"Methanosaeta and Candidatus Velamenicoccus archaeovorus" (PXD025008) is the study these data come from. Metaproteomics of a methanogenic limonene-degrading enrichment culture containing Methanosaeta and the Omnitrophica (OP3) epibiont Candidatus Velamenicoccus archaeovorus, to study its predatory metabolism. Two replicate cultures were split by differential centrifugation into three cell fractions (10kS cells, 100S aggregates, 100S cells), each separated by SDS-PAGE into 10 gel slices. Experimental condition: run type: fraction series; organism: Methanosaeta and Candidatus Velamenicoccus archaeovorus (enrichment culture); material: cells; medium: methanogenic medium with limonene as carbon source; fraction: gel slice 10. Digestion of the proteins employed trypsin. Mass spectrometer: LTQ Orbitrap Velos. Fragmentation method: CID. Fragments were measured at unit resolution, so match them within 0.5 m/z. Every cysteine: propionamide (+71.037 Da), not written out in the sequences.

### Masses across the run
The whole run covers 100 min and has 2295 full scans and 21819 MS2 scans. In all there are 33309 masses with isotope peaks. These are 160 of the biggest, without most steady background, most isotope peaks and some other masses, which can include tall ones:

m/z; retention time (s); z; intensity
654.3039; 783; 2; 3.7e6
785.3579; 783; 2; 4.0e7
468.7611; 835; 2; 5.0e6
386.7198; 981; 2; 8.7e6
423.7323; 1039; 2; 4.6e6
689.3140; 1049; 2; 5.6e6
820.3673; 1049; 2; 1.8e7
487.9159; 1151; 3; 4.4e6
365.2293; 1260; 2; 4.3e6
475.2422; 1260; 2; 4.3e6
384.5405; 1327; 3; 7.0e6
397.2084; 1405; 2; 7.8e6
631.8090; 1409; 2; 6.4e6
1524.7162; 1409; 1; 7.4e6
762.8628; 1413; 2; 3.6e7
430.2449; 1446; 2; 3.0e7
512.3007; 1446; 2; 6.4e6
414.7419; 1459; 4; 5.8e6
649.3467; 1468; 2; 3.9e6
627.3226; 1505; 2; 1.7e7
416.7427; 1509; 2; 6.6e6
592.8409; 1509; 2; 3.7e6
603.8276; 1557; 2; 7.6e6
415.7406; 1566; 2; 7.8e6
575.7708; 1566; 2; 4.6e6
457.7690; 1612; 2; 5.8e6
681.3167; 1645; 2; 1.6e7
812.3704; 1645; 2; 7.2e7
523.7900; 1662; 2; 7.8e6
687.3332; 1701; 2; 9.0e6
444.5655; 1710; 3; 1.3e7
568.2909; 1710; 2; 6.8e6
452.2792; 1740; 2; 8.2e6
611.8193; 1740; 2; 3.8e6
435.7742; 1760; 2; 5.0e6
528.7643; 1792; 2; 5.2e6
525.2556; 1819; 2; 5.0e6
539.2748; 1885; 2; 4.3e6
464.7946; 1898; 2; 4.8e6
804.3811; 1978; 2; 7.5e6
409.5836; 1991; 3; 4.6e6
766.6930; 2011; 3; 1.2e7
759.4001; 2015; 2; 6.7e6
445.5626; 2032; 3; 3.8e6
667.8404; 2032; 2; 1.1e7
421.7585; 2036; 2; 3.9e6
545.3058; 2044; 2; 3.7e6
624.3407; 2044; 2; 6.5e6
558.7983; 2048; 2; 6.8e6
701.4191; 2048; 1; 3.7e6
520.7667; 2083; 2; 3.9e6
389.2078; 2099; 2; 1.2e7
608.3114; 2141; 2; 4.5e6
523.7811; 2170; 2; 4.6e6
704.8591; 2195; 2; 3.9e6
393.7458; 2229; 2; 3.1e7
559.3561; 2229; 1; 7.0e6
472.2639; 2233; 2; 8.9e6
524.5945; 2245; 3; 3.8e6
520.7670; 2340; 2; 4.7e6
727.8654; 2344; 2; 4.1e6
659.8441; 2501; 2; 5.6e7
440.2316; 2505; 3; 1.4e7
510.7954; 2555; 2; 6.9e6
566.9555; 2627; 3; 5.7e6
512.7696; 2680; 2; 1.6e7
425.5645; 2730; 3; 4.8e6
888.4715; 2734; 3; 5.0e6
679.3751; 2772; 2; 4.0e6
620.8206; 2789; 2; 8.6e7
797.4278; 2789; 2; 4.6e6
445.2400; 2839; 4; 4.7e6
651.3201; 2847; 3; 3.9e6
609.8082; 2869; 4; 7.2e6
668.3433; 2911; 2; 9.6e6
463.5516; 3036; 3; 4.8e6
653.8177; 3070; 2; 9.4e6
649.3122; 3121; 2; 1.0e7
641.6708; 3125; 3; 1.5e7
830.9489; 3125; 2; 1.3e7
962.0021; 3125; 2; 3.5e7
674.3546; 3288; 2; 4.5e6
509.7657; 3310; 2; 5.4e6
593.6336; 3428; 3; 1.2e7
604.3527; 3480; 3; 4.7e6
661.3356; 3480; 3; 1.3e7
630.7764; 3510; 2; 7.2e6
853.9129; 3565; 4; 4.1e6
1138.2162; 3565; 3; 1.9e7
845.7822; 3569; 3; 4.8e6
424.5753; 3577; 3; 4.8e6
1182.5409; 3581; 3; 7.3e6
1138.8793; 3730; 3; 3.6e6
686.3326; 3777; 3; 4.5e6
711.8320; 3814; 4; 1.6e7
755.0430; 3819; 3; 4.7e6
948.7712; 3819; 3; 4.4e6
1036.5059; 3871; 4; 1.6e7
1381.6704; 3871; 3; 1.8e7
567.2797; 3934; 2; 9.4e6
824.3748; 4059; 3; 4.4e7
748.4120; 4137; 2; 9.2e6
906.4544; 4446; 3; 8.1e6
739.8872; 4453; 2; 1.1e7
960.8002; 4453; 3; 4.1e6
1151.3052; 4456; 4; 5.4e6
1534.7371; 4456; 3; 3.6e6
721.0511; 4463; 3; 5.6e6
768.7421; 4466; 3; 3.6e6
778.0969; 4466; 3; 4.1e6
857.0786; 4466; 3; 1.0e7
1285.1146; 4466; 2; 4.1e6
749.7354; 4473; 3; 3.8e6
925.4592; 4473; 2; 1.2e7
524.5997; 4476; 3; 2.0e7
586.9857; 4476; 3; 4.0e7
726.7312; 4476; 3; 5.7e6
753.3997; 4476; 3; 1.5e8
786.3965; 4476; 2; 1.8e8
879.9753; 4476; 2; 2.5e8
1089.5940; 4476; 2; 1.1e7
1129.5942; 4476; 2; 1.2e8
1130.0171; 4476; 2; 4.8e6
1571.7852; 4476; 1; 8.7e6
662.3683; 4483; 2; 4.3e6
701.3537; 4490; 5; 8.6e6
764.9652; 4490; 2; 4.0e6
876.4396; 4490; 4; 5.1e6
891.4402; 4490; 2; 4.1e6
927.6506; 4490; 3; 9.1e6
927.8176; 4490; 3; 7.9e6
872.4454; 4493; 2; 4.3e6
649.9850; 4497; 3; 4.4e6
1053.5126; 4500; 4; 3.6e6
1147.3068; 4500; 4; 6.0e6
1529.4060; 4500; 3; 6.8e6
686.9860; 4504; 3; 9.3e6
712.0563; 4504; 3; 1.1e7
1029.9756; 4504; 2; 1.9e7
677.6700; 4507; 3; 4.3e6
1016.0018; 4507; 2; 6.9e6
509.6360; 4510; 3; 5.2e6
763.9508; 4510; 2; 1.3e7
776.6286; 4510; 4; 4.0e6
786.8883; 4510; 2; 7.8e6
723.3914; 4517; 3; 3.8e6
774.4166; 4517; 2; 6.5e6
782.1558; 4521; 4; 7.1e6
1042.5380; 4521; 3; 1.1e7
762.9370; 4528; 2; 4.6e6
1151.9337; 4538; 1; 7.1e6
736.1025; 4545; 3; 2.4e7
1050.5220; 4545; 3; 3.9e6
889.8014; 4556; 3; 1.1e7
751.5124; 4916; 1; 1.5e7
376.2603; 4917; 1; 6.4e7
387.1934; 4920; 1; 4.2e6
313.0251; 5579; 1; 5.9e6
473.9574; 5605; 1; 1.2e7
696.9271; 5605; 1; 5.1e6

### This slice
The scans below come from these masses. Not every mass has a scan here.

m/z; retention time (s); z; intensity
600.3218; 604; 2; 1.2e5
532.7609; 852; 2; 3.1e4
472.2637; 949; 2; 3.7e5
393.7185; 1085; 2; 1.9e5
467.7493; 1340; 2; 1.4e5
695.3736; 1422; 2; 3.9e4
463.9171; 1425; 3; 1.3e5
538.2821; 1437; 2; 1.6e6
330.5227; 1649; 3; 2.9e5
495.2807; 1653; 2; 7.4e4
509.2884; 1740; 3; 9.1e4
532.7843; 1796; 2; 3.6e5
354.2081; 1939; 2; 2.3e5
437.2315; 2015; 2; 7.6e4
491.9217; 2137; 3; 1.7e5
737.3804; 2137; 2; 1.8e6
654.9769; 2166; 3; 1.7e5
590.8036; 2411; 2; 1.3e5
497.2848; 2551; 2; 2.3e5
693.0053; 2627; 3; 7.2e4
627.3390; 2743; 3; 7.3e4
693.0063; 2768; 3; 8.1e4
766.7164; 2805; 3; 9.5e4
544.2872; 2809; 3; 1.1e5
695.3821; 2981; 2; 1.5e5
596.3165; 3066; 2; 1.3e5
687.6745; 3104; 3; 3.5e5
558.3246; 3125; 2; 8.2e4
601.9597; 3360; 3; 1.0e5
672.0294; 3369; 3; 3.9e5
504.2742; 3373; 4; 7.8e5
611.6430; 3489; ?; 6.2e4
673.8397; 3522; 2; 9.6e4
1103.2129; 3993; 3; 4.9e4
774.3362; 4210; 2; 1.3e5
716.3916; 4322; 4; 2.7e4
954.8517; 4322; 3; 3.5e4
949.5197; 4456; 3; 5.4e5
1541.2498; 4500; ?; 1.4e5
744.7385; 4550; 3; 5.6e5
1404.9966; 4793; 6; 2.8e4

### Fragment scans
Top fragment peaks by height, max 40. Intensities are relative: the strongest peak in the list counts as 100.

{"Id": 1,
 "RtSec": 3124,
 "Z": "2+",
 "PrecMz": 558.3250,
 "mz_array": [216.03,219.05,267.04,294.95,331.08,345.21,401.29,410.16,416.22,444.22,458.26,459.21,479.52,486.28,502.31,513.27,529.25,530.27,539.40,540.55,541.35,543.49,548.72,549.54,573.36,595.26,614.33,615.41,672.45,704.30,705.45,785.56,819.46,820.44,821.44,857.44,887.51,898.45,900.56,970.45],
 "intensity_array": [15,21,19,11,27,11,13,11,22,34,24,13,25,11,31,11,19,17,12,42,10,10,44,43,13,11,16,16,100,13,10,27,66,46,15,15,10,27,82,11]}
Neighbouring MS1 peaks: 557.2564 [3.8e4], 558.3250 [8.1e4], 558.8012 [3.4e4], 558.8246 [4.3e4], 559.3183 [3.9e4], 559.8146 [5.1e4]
Fragment matches:
mz,ion
216.03,b2
331.08,b3
401.29,y3
416.22,a4
444.22,b4
502.31,y4
614.33,b6
615.41,y5
672.45,y6
785.56,y7
900.56,y8
Peptide: SQDIGLTLLR
Confidence: 0.99
Could also be: nothing close

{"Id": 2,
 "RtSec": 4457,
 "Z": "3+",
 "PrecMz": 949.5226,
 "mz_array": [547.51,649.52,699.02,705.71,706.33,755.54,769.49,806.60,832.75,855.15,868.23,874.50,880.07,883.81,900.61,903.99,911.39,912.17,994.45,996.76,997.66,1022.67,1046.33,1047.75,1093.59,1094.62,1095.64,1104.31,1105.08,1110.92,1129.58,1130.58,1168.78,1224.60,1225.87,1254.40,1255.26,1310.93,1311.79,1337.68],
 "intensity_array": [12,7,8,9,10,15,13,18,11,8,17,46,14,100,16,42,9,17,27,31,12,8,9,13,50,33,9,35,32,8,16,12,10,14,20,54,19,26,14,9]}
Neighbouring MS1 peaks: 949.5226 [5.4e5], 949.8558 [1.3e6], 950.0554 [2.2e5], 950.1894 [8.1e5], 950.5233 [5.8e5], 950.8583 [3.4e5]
Fragment matches:
mz,ion
547.51,y11(2+)
649.52,b14(2+)
706.33,b15(2+)
755.54,b16(2+)
769.49,y7
832.75,y17(2+)
874.50,y27(3+)
911.39,y19(2+)
996.76,y21(2+) or y10
1046.33,y22(2+)
1093.59,y11
1094.62,y11 isotope
1110.92,y23(2+)
1224.60,y12
1225.87,y25(2+)
1254.40,y26(2+)
1310.93,y27(2+)
1337.68,y13
Peptide: LLIGDDEVVASAGGLVIMPAGVPHAVFAK
Confidence: 0.99
Could also be: nothing close

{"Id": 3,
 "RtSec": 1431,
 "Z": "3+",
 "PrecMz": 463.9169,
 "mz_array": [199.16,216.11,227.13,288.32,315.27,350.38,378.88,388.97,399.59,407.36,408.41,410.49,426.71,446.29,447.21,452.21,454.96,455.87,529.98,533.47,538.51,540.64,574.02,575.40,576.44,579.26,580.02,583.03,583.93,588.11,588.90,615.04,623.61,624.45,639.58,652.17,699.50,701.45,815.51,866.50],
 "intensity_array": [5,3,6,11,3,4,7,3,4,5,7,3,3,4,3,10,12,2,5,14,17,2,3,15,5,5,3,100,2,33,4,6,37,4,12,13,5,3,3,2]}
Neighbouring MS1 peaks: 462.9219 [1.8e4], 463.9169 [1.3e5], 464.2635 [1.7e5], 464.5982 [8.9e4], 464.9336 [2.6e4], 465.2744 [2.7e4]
Fragment matches:
mz,ion
216.11,b3
288.32,y5(2+)
315.27,b4
407.36,y3
408.41,b8(2+)
538.51,y9(2+)
575.40,y5
576.44,y5 isotope
588.11,y10(2+)
623.61,y11(2+)
652.17,y12(2+)
701.45,b7
815.51,b8
Peptide: SGAVKEENPAFIK
Confidence: 0.99
Could also be: nothing close

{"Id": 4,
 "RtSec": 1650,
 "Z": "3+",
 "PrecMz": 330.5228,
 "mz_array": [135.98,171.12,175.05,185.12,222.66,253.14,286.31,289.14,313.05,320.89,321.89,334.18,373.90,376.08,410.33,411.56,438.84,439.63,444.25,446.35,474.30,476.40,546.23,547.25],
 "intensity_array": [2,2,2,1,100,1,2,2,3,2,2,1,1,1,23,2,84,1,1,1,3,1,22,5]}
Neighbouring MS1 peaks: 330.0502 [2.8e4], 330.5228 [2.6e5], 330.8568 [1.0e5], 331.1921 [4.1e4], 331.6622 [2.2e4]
Fragment matches:
mz,ion
135.98,Imm-Y
171.12,b2
222.66,y3(2+)
410.33,y6(2+)
438.84,y7(2+)
546.23,b5
547.25,b5 isotope
Peptide: IGYPDIRR
Confidence: 0.99
Could also be: nothing close

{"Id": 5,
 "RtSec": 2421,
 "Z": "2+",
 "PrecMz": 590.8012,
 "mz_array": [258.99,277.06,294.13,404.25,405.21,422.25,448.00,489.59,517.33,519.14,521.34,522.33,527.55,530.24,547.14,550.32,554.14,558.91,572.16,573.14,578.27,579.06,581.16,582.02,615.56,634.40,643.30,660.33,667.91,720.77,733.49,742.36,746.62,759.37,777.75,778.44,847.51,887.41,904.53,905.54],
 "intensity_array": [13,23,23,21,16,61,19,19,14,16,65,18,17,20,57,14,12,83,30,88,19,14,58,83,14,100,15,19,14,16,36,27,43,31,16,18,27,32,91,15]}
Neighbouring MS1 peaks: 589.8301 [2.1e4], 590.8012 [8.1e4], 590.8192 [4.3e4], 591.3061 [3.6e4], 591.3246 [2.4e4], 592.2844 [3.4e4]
Fragment matches:
mz,ion
258.99,b2-18
277.06,b2
294.13,y2
404.25,y3-18
422.25,y3
517.33,y9(2+)
521.34,y4
522.33,y4 isotope
530.24,b5-17
547.14,b5
582.02,prec-18(2+)
634.40,y5
643.30,b6-17
660.33,b6
733.49,y6
742.36,b7-17
759.37,b7
847.51,y7
887.41,b8
904.53,y8
905.54,y8 isotope
Peptide: M[Oxidation]EGNVLVQFK
Confidence: 0.90
Could also be: nothing close

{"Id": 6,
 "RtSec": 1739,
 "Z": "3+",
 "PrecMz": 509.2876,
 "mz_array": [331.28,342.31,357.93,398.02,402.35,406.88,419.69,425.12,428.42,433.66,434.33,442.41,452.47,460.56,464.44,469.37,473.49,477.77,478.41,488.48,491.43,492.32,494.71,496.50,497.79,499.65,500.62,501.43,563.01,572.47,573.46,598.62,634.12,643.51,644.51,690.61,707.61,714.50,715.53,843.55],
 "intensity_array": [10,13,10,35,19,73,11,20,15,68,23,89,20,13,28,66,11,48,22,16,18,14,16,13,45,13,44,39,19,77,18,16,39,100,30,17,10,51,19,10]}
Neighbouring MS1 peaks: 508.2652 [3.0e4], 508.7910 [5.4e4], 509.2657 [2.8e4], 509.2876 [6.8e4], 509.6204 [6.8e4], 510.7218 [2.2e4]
Fragment matches:
mz,ion
331.28,y3
342.31,b6(2+)
357.93,y8(2+)
402.35,y4
406.88,b7(2+)
442.41,b8(2+)
477.77,b9(2+)
501.43,y5
563.01,b11(2+) or y12-18(2+)
572.47,y6
573.46,y6 isotope
598.62,b12(2+)
634.12,b13(2+)
643.51,y7
644.51,y7 isotope
690.61,b14(2+) or y14-18(2+)
714.50,y8
715.53,y8 isotope
843.55,y9
Peptide: QRVNANEAAAVAALK
Confidence: 0.99
Could also be: nothing close

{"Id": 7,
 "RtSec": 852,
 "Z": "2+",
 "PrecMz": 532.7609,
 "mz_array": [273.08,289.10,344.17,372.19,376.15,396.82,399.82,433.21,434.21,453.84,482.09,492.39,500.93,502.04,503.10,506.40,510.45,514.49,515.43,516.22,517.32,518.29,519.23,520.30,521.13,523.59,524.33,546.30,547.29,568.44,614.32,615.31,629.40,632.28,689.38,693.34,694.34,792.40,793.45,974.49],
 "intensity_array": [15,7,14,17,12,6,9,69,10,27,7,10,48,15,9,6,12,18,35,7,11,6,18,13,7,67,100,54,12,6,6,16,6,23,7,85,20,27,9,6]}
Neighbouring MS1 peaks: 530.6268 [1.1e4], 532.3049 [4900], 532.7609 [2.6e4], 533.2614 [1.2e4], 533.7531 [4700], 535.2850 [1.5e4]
Fragment matches:
mz,ion
273.08,b3
289.10,y2
344.17,a4
372.19,b4
376.15,y3
396.82,y7(2+)
433.21,y4
434.21,y4 isotope
453.84,y8(2+)
482.09,y9(2+)
519.23,b5
523.59,prec-18(2+)
546.30,y5
547.29,y5 isotope
614.32,b6-18
615.31,b6-17
632.28,b6
689.38,b7
693.34,y6
694.34,y6 isotope
792.40,y7
793.45,y7 isotope
Peptide: TGNVM[Oxidation]LGSNR
Confidence: 0.99
Could also be: nothing close

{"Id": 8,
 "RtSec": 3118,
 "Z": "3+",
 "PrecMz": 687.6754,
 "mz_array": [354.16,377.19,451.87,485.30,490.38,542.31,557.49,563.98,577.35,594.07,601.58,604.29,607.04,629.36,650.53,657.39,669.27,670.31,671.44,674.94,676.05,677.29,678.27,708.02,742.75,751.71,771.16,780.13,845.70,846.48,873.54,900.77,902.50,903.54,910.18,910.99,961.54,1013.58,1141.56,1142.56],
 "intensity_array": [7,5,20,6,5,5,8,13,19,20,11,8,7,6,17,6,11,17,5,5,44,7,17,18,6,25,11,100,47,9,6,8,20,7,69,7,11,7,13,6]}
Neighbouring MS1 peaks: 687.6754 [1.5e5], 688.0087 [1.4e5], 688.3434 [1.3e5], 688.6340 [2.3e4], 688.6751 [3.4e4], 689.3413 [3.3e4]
Fragment matches:
mz,ion
354.16,b3-18
377.19,y3
451.87,y8(2+)
485.30,b4-18
490.38,y4
542.31,b5-18
563.98,y15(3+)
577.35,y5
594.07,y10(2+)
607.04,y16(3+)
650.53,y11(2+)
676.05,y6
708.02,y12(2+)
751.71,y13(2+)
771.16,y14-18(2+)
780.13,y14(2+)
845.70,y15(2+)
902.50,y8
903.54,y8 isotope
910.18,y16(2+)
1141.56,b10-18
Peptide: EIEMGSDLRQPEVSIAMR
Confidence: 0.99
Could also be: nothing close

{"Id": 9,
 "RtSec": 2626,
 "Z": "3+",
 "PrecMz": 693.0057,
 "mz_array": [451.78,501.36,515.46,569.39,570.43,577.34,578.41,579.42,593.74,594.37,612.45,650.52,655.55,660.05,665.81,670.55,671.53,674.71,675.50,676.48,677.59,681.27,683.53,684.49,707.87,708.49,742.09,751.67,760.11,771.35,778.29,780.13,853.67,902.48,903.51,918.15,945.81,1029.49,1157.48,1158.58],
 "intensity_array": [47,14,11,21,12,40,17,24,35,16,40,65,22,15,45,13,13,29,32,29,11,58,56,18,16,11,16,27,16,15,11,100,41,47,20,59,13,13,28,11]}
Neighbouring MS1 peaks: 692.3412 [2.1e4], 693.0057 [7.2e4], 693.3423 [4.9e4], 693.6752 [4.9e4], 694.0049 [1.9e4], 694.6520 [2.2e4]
Against scan 8, the neutral mass is about 15.99 Da heavier. Shared peaks include scan 8's y5, y8, y8(2+), y10(2+), y11(2+), y12(2+), y13(2+) and y14(2+). Moved by the same mass, divided by the ion's charge: scan 8's y15(2+) to 853.67, y15(3+) to 569.39, y16(2+) to 918.15, y16(3+) to 612.45.
Fragment matches:
mz,ion
451.78,y8(2+)
501.36,y13(3+) or b4-18
569.39,y15(3+)
577.34,y5
578.41,y5 isotope
579.42,b10-18(2+)
593.74,y10(2+)
612.45,y16(3+)
650.52,y11(2+)
707.87,y12(2+)
742.09,b13-18(2+)
751.67,y13(2+)
778.29,b7
780.13,y14(2+)
853.67,y15(2+)
902.48,y8
903.51,y8 isotope
918.15,y16(2+)
1029.49,b9-18
Peptide: EIEM[Oxidation]GSDLRQPEVSIAMR
Confidence: 0.99
Could also be: nothing close

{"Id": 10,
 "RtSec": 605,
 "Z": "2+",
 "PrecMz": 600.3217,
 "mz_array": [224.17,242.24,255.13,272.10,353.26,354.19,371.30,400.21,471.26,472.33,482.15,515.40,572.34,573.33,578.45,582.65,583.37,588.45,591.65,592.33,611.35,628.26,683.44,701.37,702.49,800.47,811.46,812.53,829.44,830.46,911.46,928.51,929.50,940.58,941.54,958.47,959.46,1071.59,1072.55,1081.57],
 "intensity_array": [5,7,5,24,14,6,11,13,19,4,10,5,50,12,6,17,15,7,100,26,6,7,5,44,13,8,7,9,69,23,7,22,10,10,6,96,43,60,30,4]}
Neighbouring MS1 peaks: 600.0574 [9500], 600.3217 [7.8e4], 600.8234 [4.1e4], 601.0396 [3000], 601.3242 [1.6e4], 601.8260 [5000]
Fragment matches:
mz,ion
224.17,b2-18
242.24,b2
255.13,y2-17
272.10,y2
353.26,b3-18
371.30,b3
400.21,y3
471.26,y4
472.33,y4 isotope
482.15,b4-17
572.34,y5
573.33,y5 isotope
591.65,prec-18(2+)
611.35,b5-17
628.26,b5
683.44,y6-18
701.37,y6
702.49,y6 isotope
800.47,b7
811.46,y7-18
829.44,y7
830.46,y7 isotope
911.46,b8-17
928.51,b8
929.50,b8 isotope
958.47,y8
959.46,y8 isotope
1071.59,y9
1072.55,y9 isotope
Peptide: KLEQETAQPR
Confidence: 0.99
Could also be: nothing close

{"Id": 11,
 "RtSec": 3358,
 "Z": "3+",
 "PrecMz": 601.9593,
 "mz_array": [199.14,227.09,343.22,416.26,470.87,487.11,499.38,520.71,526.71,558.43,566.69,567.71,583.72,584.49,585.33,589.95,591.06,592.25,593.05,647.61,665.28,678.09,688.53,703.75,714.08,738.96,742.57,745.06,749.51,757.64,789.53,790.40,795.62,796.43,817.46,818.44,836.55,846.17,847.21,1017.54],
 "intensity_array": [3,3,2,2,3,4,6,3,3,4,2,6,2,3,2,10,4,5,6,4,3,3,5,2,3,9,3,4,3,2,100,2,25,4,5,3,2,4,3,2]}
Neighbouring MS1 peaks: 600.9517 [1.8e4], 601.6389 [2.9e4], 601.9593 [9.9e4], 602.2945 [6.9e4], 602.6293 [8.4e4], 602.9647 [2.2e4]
Fragment matches:
mz,ion
199.14,a2
227.09,b2
416.26,b7(2+)
589.95,b5
591.06,b5 isotope
665.28,y11(2+)
678.09,y5
738.96,y12(2+)
789.53,y13(2+)
Peptide: LITFDQLHSAMDEQR
Confidence: 0.99
Could also be: nothing close

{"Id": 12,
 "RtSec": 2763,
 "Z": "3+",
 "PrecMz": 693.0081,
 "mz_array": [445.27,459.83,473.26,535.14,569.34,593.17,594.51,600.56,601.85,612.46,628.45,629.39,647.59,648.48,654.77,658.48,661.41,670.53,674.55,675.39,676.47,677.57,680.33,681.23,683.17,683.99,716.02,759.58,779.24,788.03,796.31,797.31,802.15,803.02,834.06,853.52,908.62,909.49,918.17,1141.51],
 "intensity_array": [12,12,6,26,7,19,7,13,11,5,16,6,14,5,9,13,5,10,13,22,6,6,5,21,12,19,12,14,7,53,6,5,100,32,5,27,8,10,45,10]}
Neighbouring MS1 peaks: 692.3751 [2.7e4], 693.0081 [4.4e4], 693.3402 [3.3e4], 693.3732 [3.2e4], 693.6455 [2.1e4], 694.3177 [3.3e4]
Same precursor as scan 9, but 2 min later. A modification may sit on another residue here, which would move the fragments between the two sites. Shared peaks include that scan's y15(2+), y15(3+) and y16(3+).
Fragment matches:
mz,ion
459.83,y8(2+)
569.34,y15(3+)
593.17,y5
601.85,y10(2+)
612.46,y16(3+)
658.48,y11(2+)
716.02,y12(2+)
759.58,y13(2+)
788.03,y14(2+)
853.52,y15(2+)
918.17,y8 or y16(2+)
1141.51,b10-18
Peptide: EIEMGSDLRQPEVSIAM[Oxidation]R
Confidence: 0.99
Could also be: nothing close

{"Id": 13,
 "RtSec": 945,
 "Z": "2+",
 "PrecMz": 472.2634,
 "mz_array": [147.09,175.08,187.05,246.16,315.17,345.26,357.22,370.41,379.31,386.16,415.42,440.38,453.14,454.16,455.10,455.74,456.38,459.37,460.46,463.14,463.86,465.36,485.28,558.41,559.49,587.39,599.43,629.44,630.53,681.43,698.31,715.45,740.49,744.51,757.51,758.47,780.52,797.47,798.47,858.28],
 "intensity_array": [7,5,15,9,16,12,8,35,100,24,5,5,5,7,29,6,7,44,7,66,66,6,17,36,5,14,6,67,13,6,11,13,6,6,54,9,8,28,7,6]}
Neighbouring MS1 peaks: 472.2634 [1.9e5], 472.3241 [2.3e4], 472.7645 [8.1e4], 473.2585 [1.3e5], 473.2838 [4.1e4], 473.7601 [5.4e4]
Fragment matches:
mz,ion
147.09,y1
187.05,b2
246.16,y2
315.17,b3
345.26,y3
379.31,y7(2+)
386.16,b4
459.37,y4
460.46,y4 isotope
463.14,prec-18(2+)
485.28,b5
558.41,y5
559.49,y5 isotope
599.43,b6
629.44,y6
630.53,y6 isotope
681.43,b7-17
698.31,b7
740.49,y7-17
757.51,y7
758.47,y7 isotope
780.52,b8-17
797.47,b8
798.47,b8 isotope
Peptide: GEQAVNVVK
Confidence: 0.99
Could also be: nothing close

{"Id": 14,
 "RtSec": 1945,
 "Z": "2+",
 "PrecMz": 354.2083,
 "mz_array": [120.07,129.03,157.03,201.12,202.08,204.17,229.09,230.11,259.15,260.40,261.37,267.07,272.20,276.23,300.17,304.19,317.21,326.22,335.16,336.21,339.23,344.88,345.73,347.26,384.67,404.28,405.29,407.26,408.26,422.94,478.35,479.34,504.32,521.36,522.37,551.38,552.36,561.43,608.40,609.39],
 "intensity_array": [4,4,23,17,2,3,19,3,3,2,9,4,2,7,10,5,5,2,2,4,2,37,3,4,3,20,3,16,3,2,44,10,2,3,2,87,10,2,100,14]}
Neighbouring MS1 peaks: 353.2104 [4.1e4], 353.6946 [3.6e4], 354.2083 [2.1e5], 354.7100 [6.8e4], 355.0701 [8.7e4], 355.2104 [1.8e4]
Fragment matches:
mz,ion
120.07,Imm-F
157.03,b2
204.17,y2
300.17,y3-17
304.19,b3
317.21,y3
344.88,prec-18(2+)
404.28,y4
405.29,y4 isotope
504.32,b5
551.38,y5
552.36,y5 isotope
561.43,b6
608.40,y6
609.39,y6 isotope
Peptide: VGFSLGK
Confidence: 0.99
Could also be: nothing close

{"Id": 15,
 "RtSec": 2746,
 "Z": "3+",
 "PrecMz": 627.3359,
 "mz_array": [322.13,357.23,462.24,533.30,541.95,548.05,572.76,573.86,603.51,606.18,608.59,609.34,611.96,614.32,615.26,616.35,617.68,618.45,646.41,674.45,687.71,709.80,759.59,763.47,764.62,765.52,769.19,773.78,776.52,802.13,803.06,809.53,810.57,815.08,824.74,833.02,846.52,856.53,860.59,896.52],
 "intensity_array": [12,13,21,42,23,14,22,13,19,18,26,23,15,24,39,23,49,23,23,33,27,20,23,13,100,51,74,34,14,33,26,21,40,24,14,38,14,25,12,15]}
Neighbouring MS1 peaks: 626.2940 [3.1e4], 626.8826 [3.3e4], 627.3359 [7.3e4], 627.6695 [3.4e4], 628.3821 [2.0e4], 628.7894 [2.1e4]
Fragment matches:
mz,ion
462.24,y4
533.30,y5
617.68,b11(2+)
646.41,y6
674.45,b12(2+)
709.80,b13(2+)
759.59,b14(2+)
776.52,y14(2+)
809.53,y7
833.02,y15(2+)
Peptide: SKIEEGKEVAYLAVMGR
Confidence: 0.99
Could also be: nothing close

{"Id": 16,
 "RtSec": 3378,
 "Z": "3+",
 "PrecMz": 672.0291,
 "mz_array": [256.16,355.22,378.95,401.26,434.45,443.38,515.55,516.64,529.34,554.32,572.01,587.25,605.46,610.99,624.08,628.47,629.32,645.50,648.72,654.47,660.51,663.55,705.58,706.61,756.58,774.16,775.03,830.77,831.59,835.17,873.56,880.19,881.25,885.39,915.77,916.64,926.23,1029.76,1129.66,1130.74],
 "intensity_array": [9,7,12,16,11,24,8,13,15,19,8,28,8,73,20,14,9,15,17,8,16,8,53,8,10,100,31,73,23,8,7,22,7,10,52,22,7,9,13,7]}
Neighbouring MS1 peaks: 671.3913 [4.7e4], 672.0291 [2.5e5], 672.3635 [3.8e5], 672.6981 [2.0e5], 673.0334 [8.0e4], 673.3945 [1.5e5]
Fragment matches:
mz,ion
256.16,b3
355.22,b4
378.95,y7(2+)
401.26,y3
443.38,y8(2+)
516.64,y13(3+)
529.34,y4
554.32,y14(3+)
587.25,y15(3+)
605.46,b6
610.99,y16(3+)
624.08,y11(2+)
628.47,y5
648.72,y17(3+)
705.58,y12(2+)
756.58,y7
774.16,y13(2+)
830.77,y14(2+)
880.19,y15(2+)
885.39,y8
915.77,y16(2+)
1129.66,b10
1130.74,b10 isotope
Peptide: ALAVLHYFVDEGAVKPER
Confidence: 0.99
Could also be: nothing close

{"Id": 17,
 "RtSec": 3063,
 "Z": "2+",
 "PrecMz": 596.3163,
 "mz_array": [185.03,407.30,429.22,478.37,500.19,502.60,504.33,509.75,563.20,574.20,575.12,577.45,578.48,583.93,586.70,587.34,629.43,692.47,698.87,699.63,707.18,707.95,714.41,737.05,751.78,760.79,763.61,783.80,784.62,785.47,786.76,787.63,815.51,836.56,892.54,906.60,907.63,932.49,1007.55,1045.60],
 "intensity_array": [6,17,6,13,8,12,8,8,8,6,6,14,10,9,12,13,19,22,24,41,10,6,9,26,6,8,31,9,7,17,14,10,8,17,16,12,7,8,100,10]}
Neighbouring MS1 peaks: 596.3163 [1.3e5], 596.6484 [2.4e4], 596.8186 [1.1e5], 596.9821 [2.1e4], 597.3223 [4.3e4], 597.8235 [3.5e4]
Fragment matches:
mz,ion
407.30,y3
429.22,b4
478.37,y4
500.19,b5
504.33,y9(2+)
577.45,y5
692.47,y6
714.41,b7
763.61,y7
785.47,b8
892.54,y8
932.49,b9
1007.55,y9
1045.60,b10
Peptide: AIDEADVAFLK
Confidence: 0.99
Could also be: nothing close

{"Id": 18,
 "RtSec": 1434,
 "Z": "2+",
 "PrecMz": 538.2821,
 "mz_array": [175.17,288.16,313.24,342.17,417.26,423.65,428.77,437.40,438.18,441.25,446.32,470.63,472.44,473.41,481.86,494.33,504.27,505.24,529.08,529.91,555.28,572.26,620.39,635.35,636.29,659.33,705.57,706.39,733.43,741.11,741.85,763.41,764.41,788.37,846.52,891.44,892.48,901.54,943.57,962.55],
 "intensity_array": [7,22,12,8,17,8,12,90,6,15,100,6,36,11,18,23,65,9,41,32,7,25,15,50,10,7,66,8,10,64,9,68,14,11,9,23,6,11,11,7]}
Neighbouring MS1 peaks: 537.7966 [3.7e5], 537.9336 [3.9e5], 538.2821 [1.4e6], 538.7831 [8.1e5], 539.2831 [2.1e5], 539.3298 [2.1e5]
Fragment matches:
mz,ion
175.17,y1
288.16,y2
313.24,b3
417.26,y3
437.40,y7-18(2+)
441.25,b4
446.32,y7(2+)
481.86,y8(2+)
504.27,y4
505.24,y4 isotope
529.08,prec-18(2+)
555.28,b5-17
572.26,b5
635.35,y5
636.29,y5 isotope
659.33,b6
763.41,y6
764.41,y6 isotope
788.37,b7
891.44,y7
892.48,y7 isotope
901.54,b8
962.55,y8
Peptide: LAQQMSEIR
Confidence: 0.99
Could also be: nothing close

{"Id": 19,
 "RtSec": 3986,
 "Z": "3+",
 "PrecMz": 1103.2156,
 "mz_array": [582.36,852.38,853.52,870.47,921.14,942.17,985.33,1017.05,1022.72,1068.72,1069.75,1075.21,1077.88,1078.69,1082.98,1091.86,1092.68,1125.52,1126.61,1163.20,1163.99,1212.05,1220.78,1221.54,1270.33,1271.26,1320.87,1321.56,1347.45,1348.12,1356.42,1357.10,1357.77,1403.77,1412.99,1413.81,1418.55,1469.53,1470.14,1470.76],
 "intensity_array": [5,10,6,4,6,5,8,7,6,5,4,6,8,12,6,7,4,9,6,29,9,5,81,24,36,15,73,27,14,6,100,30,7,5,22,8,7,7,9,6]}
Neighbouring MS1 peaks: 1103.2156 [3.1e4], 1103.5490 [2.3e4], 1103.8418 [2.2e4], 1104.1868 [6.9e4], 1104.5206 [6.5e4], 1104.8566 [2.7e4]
Fragment matches:
mz,ion
1068.72,y9
1125.52,y10
1126.61,y10 isotope
1321.56,y26-18(2+)
Peptide: IEEFKM[Oxidation]GGISGPYPDSDTAGIGPVVLTPEWK via the M+1 peak
Confidence: 0.40
Could also be: DTPGIMAQTGTADLPLHDGRAPPWLFSRMR (0.15); another sequence or form (0.45)

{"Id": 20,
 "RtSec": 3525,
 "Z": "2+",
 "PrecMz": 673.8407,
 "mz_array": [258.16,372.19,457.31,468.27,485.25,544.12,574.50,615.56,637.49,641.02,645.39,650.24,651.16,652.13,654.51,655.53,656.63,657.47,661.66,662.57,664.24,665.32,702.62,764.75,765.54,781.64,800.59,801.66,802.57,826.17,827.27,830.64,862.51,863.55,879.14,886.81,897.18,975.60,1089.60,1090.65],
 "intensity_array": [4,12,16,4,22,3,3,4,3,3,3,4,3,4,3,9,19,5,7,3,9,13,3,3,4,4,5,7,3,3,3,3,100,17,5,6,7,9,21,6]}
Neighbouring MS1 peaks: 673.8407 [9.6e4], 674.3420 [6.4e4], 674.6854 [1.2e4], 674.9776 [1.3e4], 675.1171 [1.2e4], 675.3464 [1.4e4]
Fragment matches:
mz,ion
258.16,b2
372.19,b3
457.31,a4
468.27,b4-17
485.25,b4
765.54,y7
862.51,y8
863.55,y8 isotope
975.60,y9
1089.60,y10
1090.65,y10 isotope
Peptide: WANLPDFEGVAK
Confidence: 0.90
Could also be: nothing close

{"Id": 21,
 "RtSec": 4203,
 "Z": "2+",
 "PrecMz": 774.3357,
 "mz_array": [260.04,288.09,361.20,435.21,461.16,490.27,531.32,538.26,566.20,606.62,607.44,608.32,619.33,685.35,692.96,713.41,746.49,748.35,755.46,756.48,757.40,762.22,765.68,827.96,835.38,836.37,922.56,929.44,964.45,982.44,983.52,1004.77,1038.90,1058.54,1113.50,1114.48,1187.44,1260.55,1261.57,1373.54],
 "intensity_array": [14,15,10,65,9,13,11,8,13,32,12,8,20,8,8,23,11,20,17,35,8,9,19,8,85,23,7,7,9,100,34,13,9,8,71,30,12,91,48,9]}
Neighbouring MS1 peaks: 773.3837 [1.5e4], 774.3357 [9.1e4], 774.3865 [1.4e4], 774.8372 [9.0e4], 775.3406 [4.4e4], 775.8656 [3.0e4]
Fragment matches:
mz,ion
260.04,a2
288.09,b2
361.20,y2
435.21,b3
490.27,y3
538.26,a4
566.20,b4
619.33,y4
685.35,a5
713.41,b5
748.35,y5
765.68,prec-18(2+)
835.38,y6
836.37,y6 isotope
929.44,b7
964.45,y7-18
982.44,y7
983.52,y7 isotope
1058.54,b8
1113.50,y8
1114.48,y8 isotope
1187.44,b9
1260.55,y9
1261.57,y9 isotope
1373.54,b10 or y10
Peptide: CLFMFSEEEWR
Confidence: 0.99
Could also be: nothing close

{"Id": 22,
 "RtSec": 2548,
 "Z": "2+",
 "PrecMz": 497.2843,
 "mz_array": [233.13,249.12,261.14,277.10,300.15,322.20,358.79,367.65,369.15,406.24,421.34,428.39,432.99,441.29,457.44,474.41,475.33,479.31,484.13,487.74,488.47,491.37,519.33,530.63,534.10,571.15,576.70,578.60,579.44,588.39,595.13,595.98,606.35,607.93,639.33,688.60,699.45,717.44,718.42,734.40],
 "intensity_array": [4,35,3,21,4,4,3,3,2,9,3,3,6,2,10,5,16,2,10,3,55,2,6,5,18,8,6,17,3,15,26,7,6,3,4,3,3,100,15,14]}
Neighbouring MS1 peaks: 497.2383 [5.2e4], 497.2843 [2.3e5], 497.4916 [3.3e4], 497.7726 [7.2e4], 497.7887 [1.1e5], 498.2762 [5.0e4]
Fragment matches:
mz,ion
249.12,a2
277.10,b2
406.24,b3
475.33,y5
488.47,prec-18(2+)
491.37,a4
519.33,b4
588.39,y6
699.45,y7-18
717.44,y7
718.42,y7 isotope
Peptide: YIELGALSK
Confidence: 0.98
Could also be: nothing close

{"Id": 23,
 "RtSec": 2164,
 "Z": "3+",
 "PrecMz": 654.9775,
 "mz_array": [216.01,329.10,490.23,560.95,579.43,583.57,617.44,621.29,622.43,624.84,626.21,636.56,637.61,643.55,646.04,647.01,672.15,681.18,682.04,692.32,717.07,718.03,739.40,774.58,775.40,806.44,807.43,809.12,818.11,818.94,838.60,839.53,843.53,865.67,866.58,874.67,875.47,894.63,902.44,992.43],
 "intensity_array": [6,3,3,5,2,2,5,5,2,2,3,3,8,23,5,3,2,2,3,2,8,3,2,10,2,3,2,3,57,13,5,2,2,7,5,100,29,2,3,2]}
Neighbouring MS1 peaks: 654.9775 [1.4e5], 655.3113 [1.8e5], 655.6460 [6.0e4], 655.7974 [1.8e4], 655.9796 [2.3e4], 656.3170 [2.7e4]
Fragment matches:
mz,ion
216.01,b2
329.10,b3
490.23,y4
560.95,y10(2+)
579.43,b11(2+)
617.44,y11(2+)
621.29,y5
622.43,y5 isotope
636.56,b12(2+)
692.32,y6
717.07,y13(2+)
774.58,y14(2+)
806.44,y7
807.43,y7 isotope
818.11,y15(2+)
874.67,y16(2+)
992.43,y9
Peptide: SQLSDAQLKGENAMEEGR
Confidence: 0.99
Could also be: nothing close

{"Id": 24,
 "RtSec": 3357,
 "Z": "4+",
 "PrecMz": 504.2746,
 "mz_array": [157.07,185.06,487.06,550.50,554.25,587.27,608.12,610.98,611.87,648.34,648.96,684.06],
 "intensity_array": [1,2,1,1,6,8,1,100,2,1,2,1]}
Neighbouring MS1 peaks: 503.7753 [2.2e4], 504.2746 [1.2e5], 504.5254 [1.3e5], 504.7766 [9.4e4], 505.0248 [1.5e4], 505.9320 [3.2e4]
Fragment matches:
mz,ion
554.25,y14(3+)
610.98,y16(3+)
Peptide: ALAVLHYFVDEGAVKPER
Confidence: 0.90
Could also be: nothing close

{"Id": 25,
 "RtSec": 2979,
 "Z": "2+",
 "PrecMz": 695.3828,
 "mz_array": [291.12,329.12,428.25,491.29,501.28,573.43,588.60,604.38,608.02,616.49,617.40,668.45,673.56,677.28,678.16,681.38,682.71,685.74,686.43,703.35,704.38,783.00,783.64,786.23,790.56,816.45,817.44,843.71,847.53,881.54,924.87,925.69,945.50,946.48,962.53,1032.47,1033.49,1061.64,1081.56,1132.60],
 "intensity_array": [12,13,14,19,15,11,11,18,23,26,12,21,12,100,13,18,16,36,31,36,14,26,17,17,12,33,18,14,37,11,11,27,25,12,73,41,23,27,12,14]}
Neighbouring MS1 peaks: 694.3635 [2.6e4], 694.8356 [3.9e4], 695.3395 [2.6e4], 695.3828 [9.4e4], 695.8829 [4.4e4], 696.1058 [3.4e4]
Fragment matches:
mz,ion
291.12,y3
329.12,b4
428.25,b5
491.29,y5
604.38,y6
681.38,b8-18
686.43,prec-18(2+)
790.56,y8
847.53,y9
881.54,b10-18
945.50,y10-17
946.48,y10-17 isotope
962.53,y10
1061.64,y11
1081.56,b12-18
1132.60,y12
Peptide: GSIAVDGVSLTVSGK
Confidence: 0.99
Could also be: nothing close

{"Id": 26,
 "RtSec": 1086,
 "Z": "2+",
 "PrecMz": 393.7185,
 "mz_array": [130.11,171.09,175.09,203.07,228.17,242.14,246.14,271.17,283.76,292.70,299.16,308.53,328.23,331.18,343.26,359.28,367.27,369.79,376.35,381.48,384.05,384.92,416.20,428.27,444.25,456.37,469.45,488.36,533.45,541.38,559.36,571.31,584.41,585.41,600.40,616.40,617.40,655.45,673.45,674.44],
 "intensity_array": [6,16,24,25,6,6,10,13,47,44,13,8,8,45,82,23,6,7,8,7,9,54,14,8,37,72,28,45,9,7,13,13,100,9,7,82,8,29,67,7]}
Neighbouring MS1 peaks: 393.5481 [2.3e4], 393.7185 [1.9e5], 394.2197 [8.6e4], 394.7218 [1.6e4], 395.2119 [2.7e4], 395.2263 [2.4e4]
Fragment matches:
mz,ion
175.09,a2 or y1
203.07,b2
228.17,y2-18
246.14,y2
292.70,y5(2+)
328.23,y6(2+)
331.18,b3
343.26,y3
384.92,prec-18(2+)
444.25,b4
456.37,y4
541.38,b5
584.41,y5
585.41,y5 isotope
655.45,y6
Peptide: MAQIPAR
Confidence: 0.99
Could also be: nothing close

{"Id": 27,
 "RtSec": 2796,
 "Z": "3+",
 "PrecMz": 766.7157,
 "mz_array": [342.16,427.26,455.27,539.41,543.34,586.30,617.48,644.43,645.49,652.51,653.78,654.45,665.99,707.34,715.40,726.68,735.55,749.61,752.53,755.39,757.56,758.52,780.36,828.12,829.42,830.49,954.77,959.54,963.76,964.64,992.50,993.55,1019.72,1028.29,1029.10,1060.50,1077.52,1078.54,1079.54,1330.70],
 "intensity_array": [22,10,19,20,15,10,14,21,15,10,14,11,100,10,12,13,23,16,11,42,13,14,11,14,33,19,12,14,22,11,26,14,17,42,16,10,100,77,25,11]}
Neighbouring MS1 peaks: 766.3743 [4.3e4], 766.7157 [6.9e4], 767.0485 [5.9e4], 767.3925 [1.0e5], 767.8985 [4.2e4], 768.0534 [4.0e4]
Fragment matches:
mz,ion
543.34,y5
644.43,y6
653.78,b11(2+)
715.40,y7
735.55,b12(2+)
828.12,b14(2+)
829.42,y8
963.76,b17(2+)
992.50,y9
993.55,y9 isotope
1028.29,b18(2+)
Peptide: KPAQEIYSFNQYNATGLEPK
Confidence: 0.90
Could also be: nothing close

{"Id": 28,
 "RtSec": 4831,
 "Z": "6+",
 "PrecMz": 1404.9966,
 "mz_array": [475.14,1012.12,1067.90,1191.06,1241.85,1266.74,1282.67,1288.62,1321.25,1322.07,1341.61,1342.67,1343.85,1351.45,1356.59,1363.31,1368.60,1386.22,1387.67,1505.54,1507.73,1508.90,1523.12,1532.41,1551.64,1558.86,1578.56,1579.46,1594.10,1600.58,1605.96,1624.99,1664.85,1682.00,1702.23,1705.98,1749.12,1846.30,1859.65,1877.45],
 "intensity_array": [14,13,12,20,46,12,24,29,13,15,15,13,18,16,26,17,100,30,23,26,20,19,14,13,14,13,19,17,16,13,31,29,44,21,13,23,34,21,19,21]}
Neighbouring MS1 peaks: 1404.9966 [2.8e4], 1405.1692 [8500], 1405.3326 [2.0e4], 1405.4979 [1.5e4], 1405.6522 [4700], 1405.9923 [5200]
Fragment matches: none
Peptide: no confident match

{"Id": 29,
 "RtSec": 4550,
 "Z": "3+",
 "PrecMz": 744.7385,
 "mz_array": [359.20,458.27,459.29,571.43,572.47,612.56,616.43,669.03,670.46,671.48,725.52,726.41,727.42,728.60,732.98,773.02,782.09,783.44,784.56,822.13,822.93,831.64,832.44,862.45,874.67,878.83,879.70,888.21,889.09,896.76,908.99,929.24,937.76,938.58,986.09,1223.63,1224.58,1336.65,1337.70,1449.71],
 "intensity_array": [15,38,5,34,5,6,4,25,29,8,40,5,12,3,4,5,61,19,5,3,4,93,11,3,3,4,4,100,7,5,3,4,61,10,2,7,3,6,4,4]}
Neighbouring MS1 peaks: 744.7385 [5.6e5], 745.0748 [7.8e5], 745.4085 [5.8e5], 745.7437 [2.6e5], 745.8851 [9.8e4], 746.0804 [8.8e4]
Fragment matches:
mz,ion
359.20,y3
458.27,y4
459.29,y4 isotope
571.43,y5
572.47,y5 isotope
612.56,b11(2+)
669.03,b12(2+)
670.46,y6
671.48,y6 isotope
725.52,b13(2+)
773.02,b14-18(2+)
782.09,b14(2+)
783.44,y7
784.56,y7 isotope
831.64,b15(2+)
888.21,b16(2+)
937.76,b17(2+)
986.09,b18(2+)
1223.63,b11
1224.58,b11 isotope
1336.65,b12
1337.70,b12 isotope
1449.71,b13
Peptide: QFFSGPEDPAFILIVIVPSR
Confidence: 0.90
Could also be: nothing close

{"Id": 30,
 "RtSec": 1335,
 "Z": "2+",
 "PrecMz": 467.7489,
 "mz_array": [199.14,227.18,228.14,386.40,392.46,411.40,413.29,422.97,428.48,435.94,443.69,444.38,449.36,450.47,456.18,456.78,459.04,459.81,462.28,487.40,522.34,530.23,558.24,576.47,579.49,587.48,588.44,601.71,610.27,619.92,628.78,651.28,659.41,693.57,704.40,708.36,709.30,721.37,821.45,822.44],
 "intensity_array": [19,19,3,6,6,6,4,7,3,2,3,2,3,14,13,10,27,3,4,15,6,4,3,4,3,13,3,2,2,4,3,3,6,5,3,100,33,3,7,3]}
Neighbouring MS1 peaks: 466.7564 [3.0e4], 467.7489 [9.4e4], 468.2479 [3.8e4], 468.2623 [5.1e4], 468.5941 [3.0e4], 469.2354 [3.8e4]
Fragment matches:
mz,ion
199.14,a2
227.18,b2
413.29,b4
459.04,prec-18(2+)
522.34,y4
651.28,y5
659.41,b6
708.36,y6
709.30,y6 isotope
821.45,y7
822.44,y7 isotope
Peptide: ILGEVM[Oxidation]EK
Confidence: 0.99
Could also be: nothing close

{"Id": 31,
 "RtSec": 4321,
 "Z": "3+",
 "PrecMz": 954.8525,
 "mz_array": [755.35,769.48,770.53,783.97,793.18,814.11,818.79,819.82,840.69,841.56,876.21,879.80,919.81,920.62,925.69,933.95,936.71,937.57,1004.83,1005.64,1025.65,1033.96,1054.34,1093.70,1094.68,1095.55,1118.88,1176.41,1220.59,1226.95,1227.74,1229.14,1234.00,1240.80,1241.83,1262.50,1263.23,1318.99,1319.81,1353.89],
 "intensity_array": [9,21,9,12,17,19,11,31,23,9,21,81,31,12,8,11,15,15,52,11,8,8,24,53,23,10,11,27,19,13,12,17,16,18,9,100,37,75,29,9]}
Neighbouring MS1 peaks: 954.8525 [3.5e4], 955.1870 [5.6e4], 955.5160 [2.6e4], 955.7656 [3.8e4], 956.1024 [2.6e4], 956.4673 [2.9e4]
Against scan 2, the neutral mass is about 15.99 Da heavier. Recurring here: that scan's y7 and y11. Moved by the same mass, divided by the ion's charge: scan 2's y13 to 1353.89, y17(2+) to 840.69, y19(2+) to 919.81, y22(2+) to 1054.34, y23(2+) to 1118.88.
Fragment matches:
mz,ion
769.48,y7
770.53,y7 isotope
840.69,y17(2+)
876.21,y18(2+)
879.80,y27(3+)
919.81,y19(2+)
925.69,y9
933.95,b19(2+)
1004.83,y21(2+)
1025.65,b10
1054.34,y22(2+)
1093.70,y11
1118.88,y23(2+)
1176.41,y24(2+)
1234.00,y25(2+)
1240.80,y12 or b13
1262.50,y26(2+)
1318.99,y27(2+)
1353.89,y13
Peptide: LLIGDDEVVASAGGLVIM[Oxidation]PAGVPHAVFAK
Confidence: 0.99
Could also be: nothing close

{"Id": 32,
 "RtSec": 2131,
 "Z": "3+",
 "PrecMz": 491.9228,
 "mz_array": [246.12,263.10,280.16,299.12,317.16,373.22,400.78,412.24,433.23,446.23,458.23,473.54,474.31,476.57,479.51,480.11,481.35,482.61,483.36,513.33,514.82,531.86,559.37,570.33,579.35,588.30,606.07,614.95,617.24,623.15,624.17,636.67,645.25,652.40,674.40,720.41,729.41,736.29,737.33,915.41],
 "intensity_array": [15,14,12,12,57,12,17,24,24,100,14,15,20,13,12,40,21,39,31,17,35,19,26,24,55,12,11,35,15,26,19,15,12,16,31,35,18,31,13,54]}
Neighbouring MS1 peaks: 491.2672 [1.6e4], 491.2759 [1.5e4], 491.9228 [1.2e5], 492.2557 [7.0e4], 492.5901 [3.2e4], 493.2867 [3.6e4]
Fragment matches:
mz,ion
246.12,y2
280.16,y5(2+)
299.12,b3 or y3-18
317.16,y3
373.22,y7(2+)
400.78,b8(2+)
412.24,b4
446.23,y4
458.23,b9(2+)
513.33,b5
514.82,b10(2+)
531.86,y10(2+)
559.37,y5
570.33,b11-18(2+)
579.35,b11(2+)
588.30,y11(2+)
614.95,b12(2+)
652.40,y12(2+)
674.40,y6
729.41,b7
915.41,b9
Peptide: VAQITSEADLEAAR
Confidence: 0.99
Could also be: nothing close

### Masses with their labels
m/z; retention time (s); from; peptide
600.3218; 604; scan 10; KLEQETAQPR
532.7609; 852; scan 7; TGNVM[Oxidation]LGSNR
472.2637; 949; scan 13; GEQAVNVVK
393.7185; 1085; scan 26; MAQIPAR
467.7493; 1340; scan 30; ILGEVM[Oxidation]EK
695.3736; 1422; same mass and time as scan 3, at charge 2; SGAVKEENPAFIK
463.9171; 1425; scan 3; SGAVKEENPAFIK
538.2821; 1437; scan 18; LAQQMSEIR
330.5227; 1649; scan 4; IGYPDIRR
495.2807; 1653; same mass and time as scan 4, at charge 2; IGYPDIRR
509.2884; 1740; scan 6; QRVNANEAAAVAALK
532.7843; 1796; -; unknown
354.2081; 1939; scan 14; VGFSLGK
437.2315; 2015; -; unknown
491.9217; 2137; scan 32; VAQITSEADLEAAR
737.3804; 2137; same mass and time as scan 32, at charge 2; VAQITSEADLEAAR
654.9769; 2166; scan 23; SQLSDAQLKGENAMEEGR
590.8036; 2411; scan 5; M[Oxidation]EGNVLVQFK
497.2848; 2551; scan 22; YIELGALSK
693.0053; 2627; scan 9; EIEM[Oxidation]GSDLRQPEVSIAMR
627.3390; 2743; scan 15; SKIEEGKEVAYLAVMGR
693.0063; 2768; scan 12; EIEMGSDLRQPEVSIAM[Oxidation]R
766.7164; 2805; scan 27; KPAQEIYSFNQYNATGLEPK
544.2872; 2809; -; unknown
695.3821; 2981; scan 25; GSIAVDGVSLTVSGK
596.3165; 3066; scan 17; AIDEADVAFLK
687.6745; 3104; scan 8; EIEMGSDLRQPEVSIAMR
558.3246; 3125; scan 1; SQDIGLTLLR
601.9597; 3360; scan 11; LITFDQLHSAMDEQR
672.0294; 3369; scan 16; ALAVLHYFVDEGAVKPER
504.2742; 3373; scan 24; ALAVLHYFVDEGAVKPER
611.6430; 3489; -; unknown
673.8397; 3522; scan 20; WANLPDFEGVAK
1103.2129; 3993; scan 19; IEEFKM[Oxidation]GGISGPYPDSDTAGIGPVVLTPEWK via the M+1 peak (only a guess)
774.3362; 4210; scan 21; CLFMFSEEEWR
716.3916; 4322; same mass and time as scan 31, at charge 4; LLIGDDEVVASAGGLVIM[Oxidation]PAGVPHAVFAK
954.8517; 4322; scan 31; LLIGDDEVVASAGGLVIM[Oxidation]PAGVPHAVFAK
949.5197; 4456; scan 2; LLIGDDEVVASAGGLVIMPAGVPHAVFAK
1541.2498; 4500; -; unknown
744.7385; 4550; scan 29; QFFSGPEDPAFILIVIVPSR
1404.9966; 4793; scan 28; unknown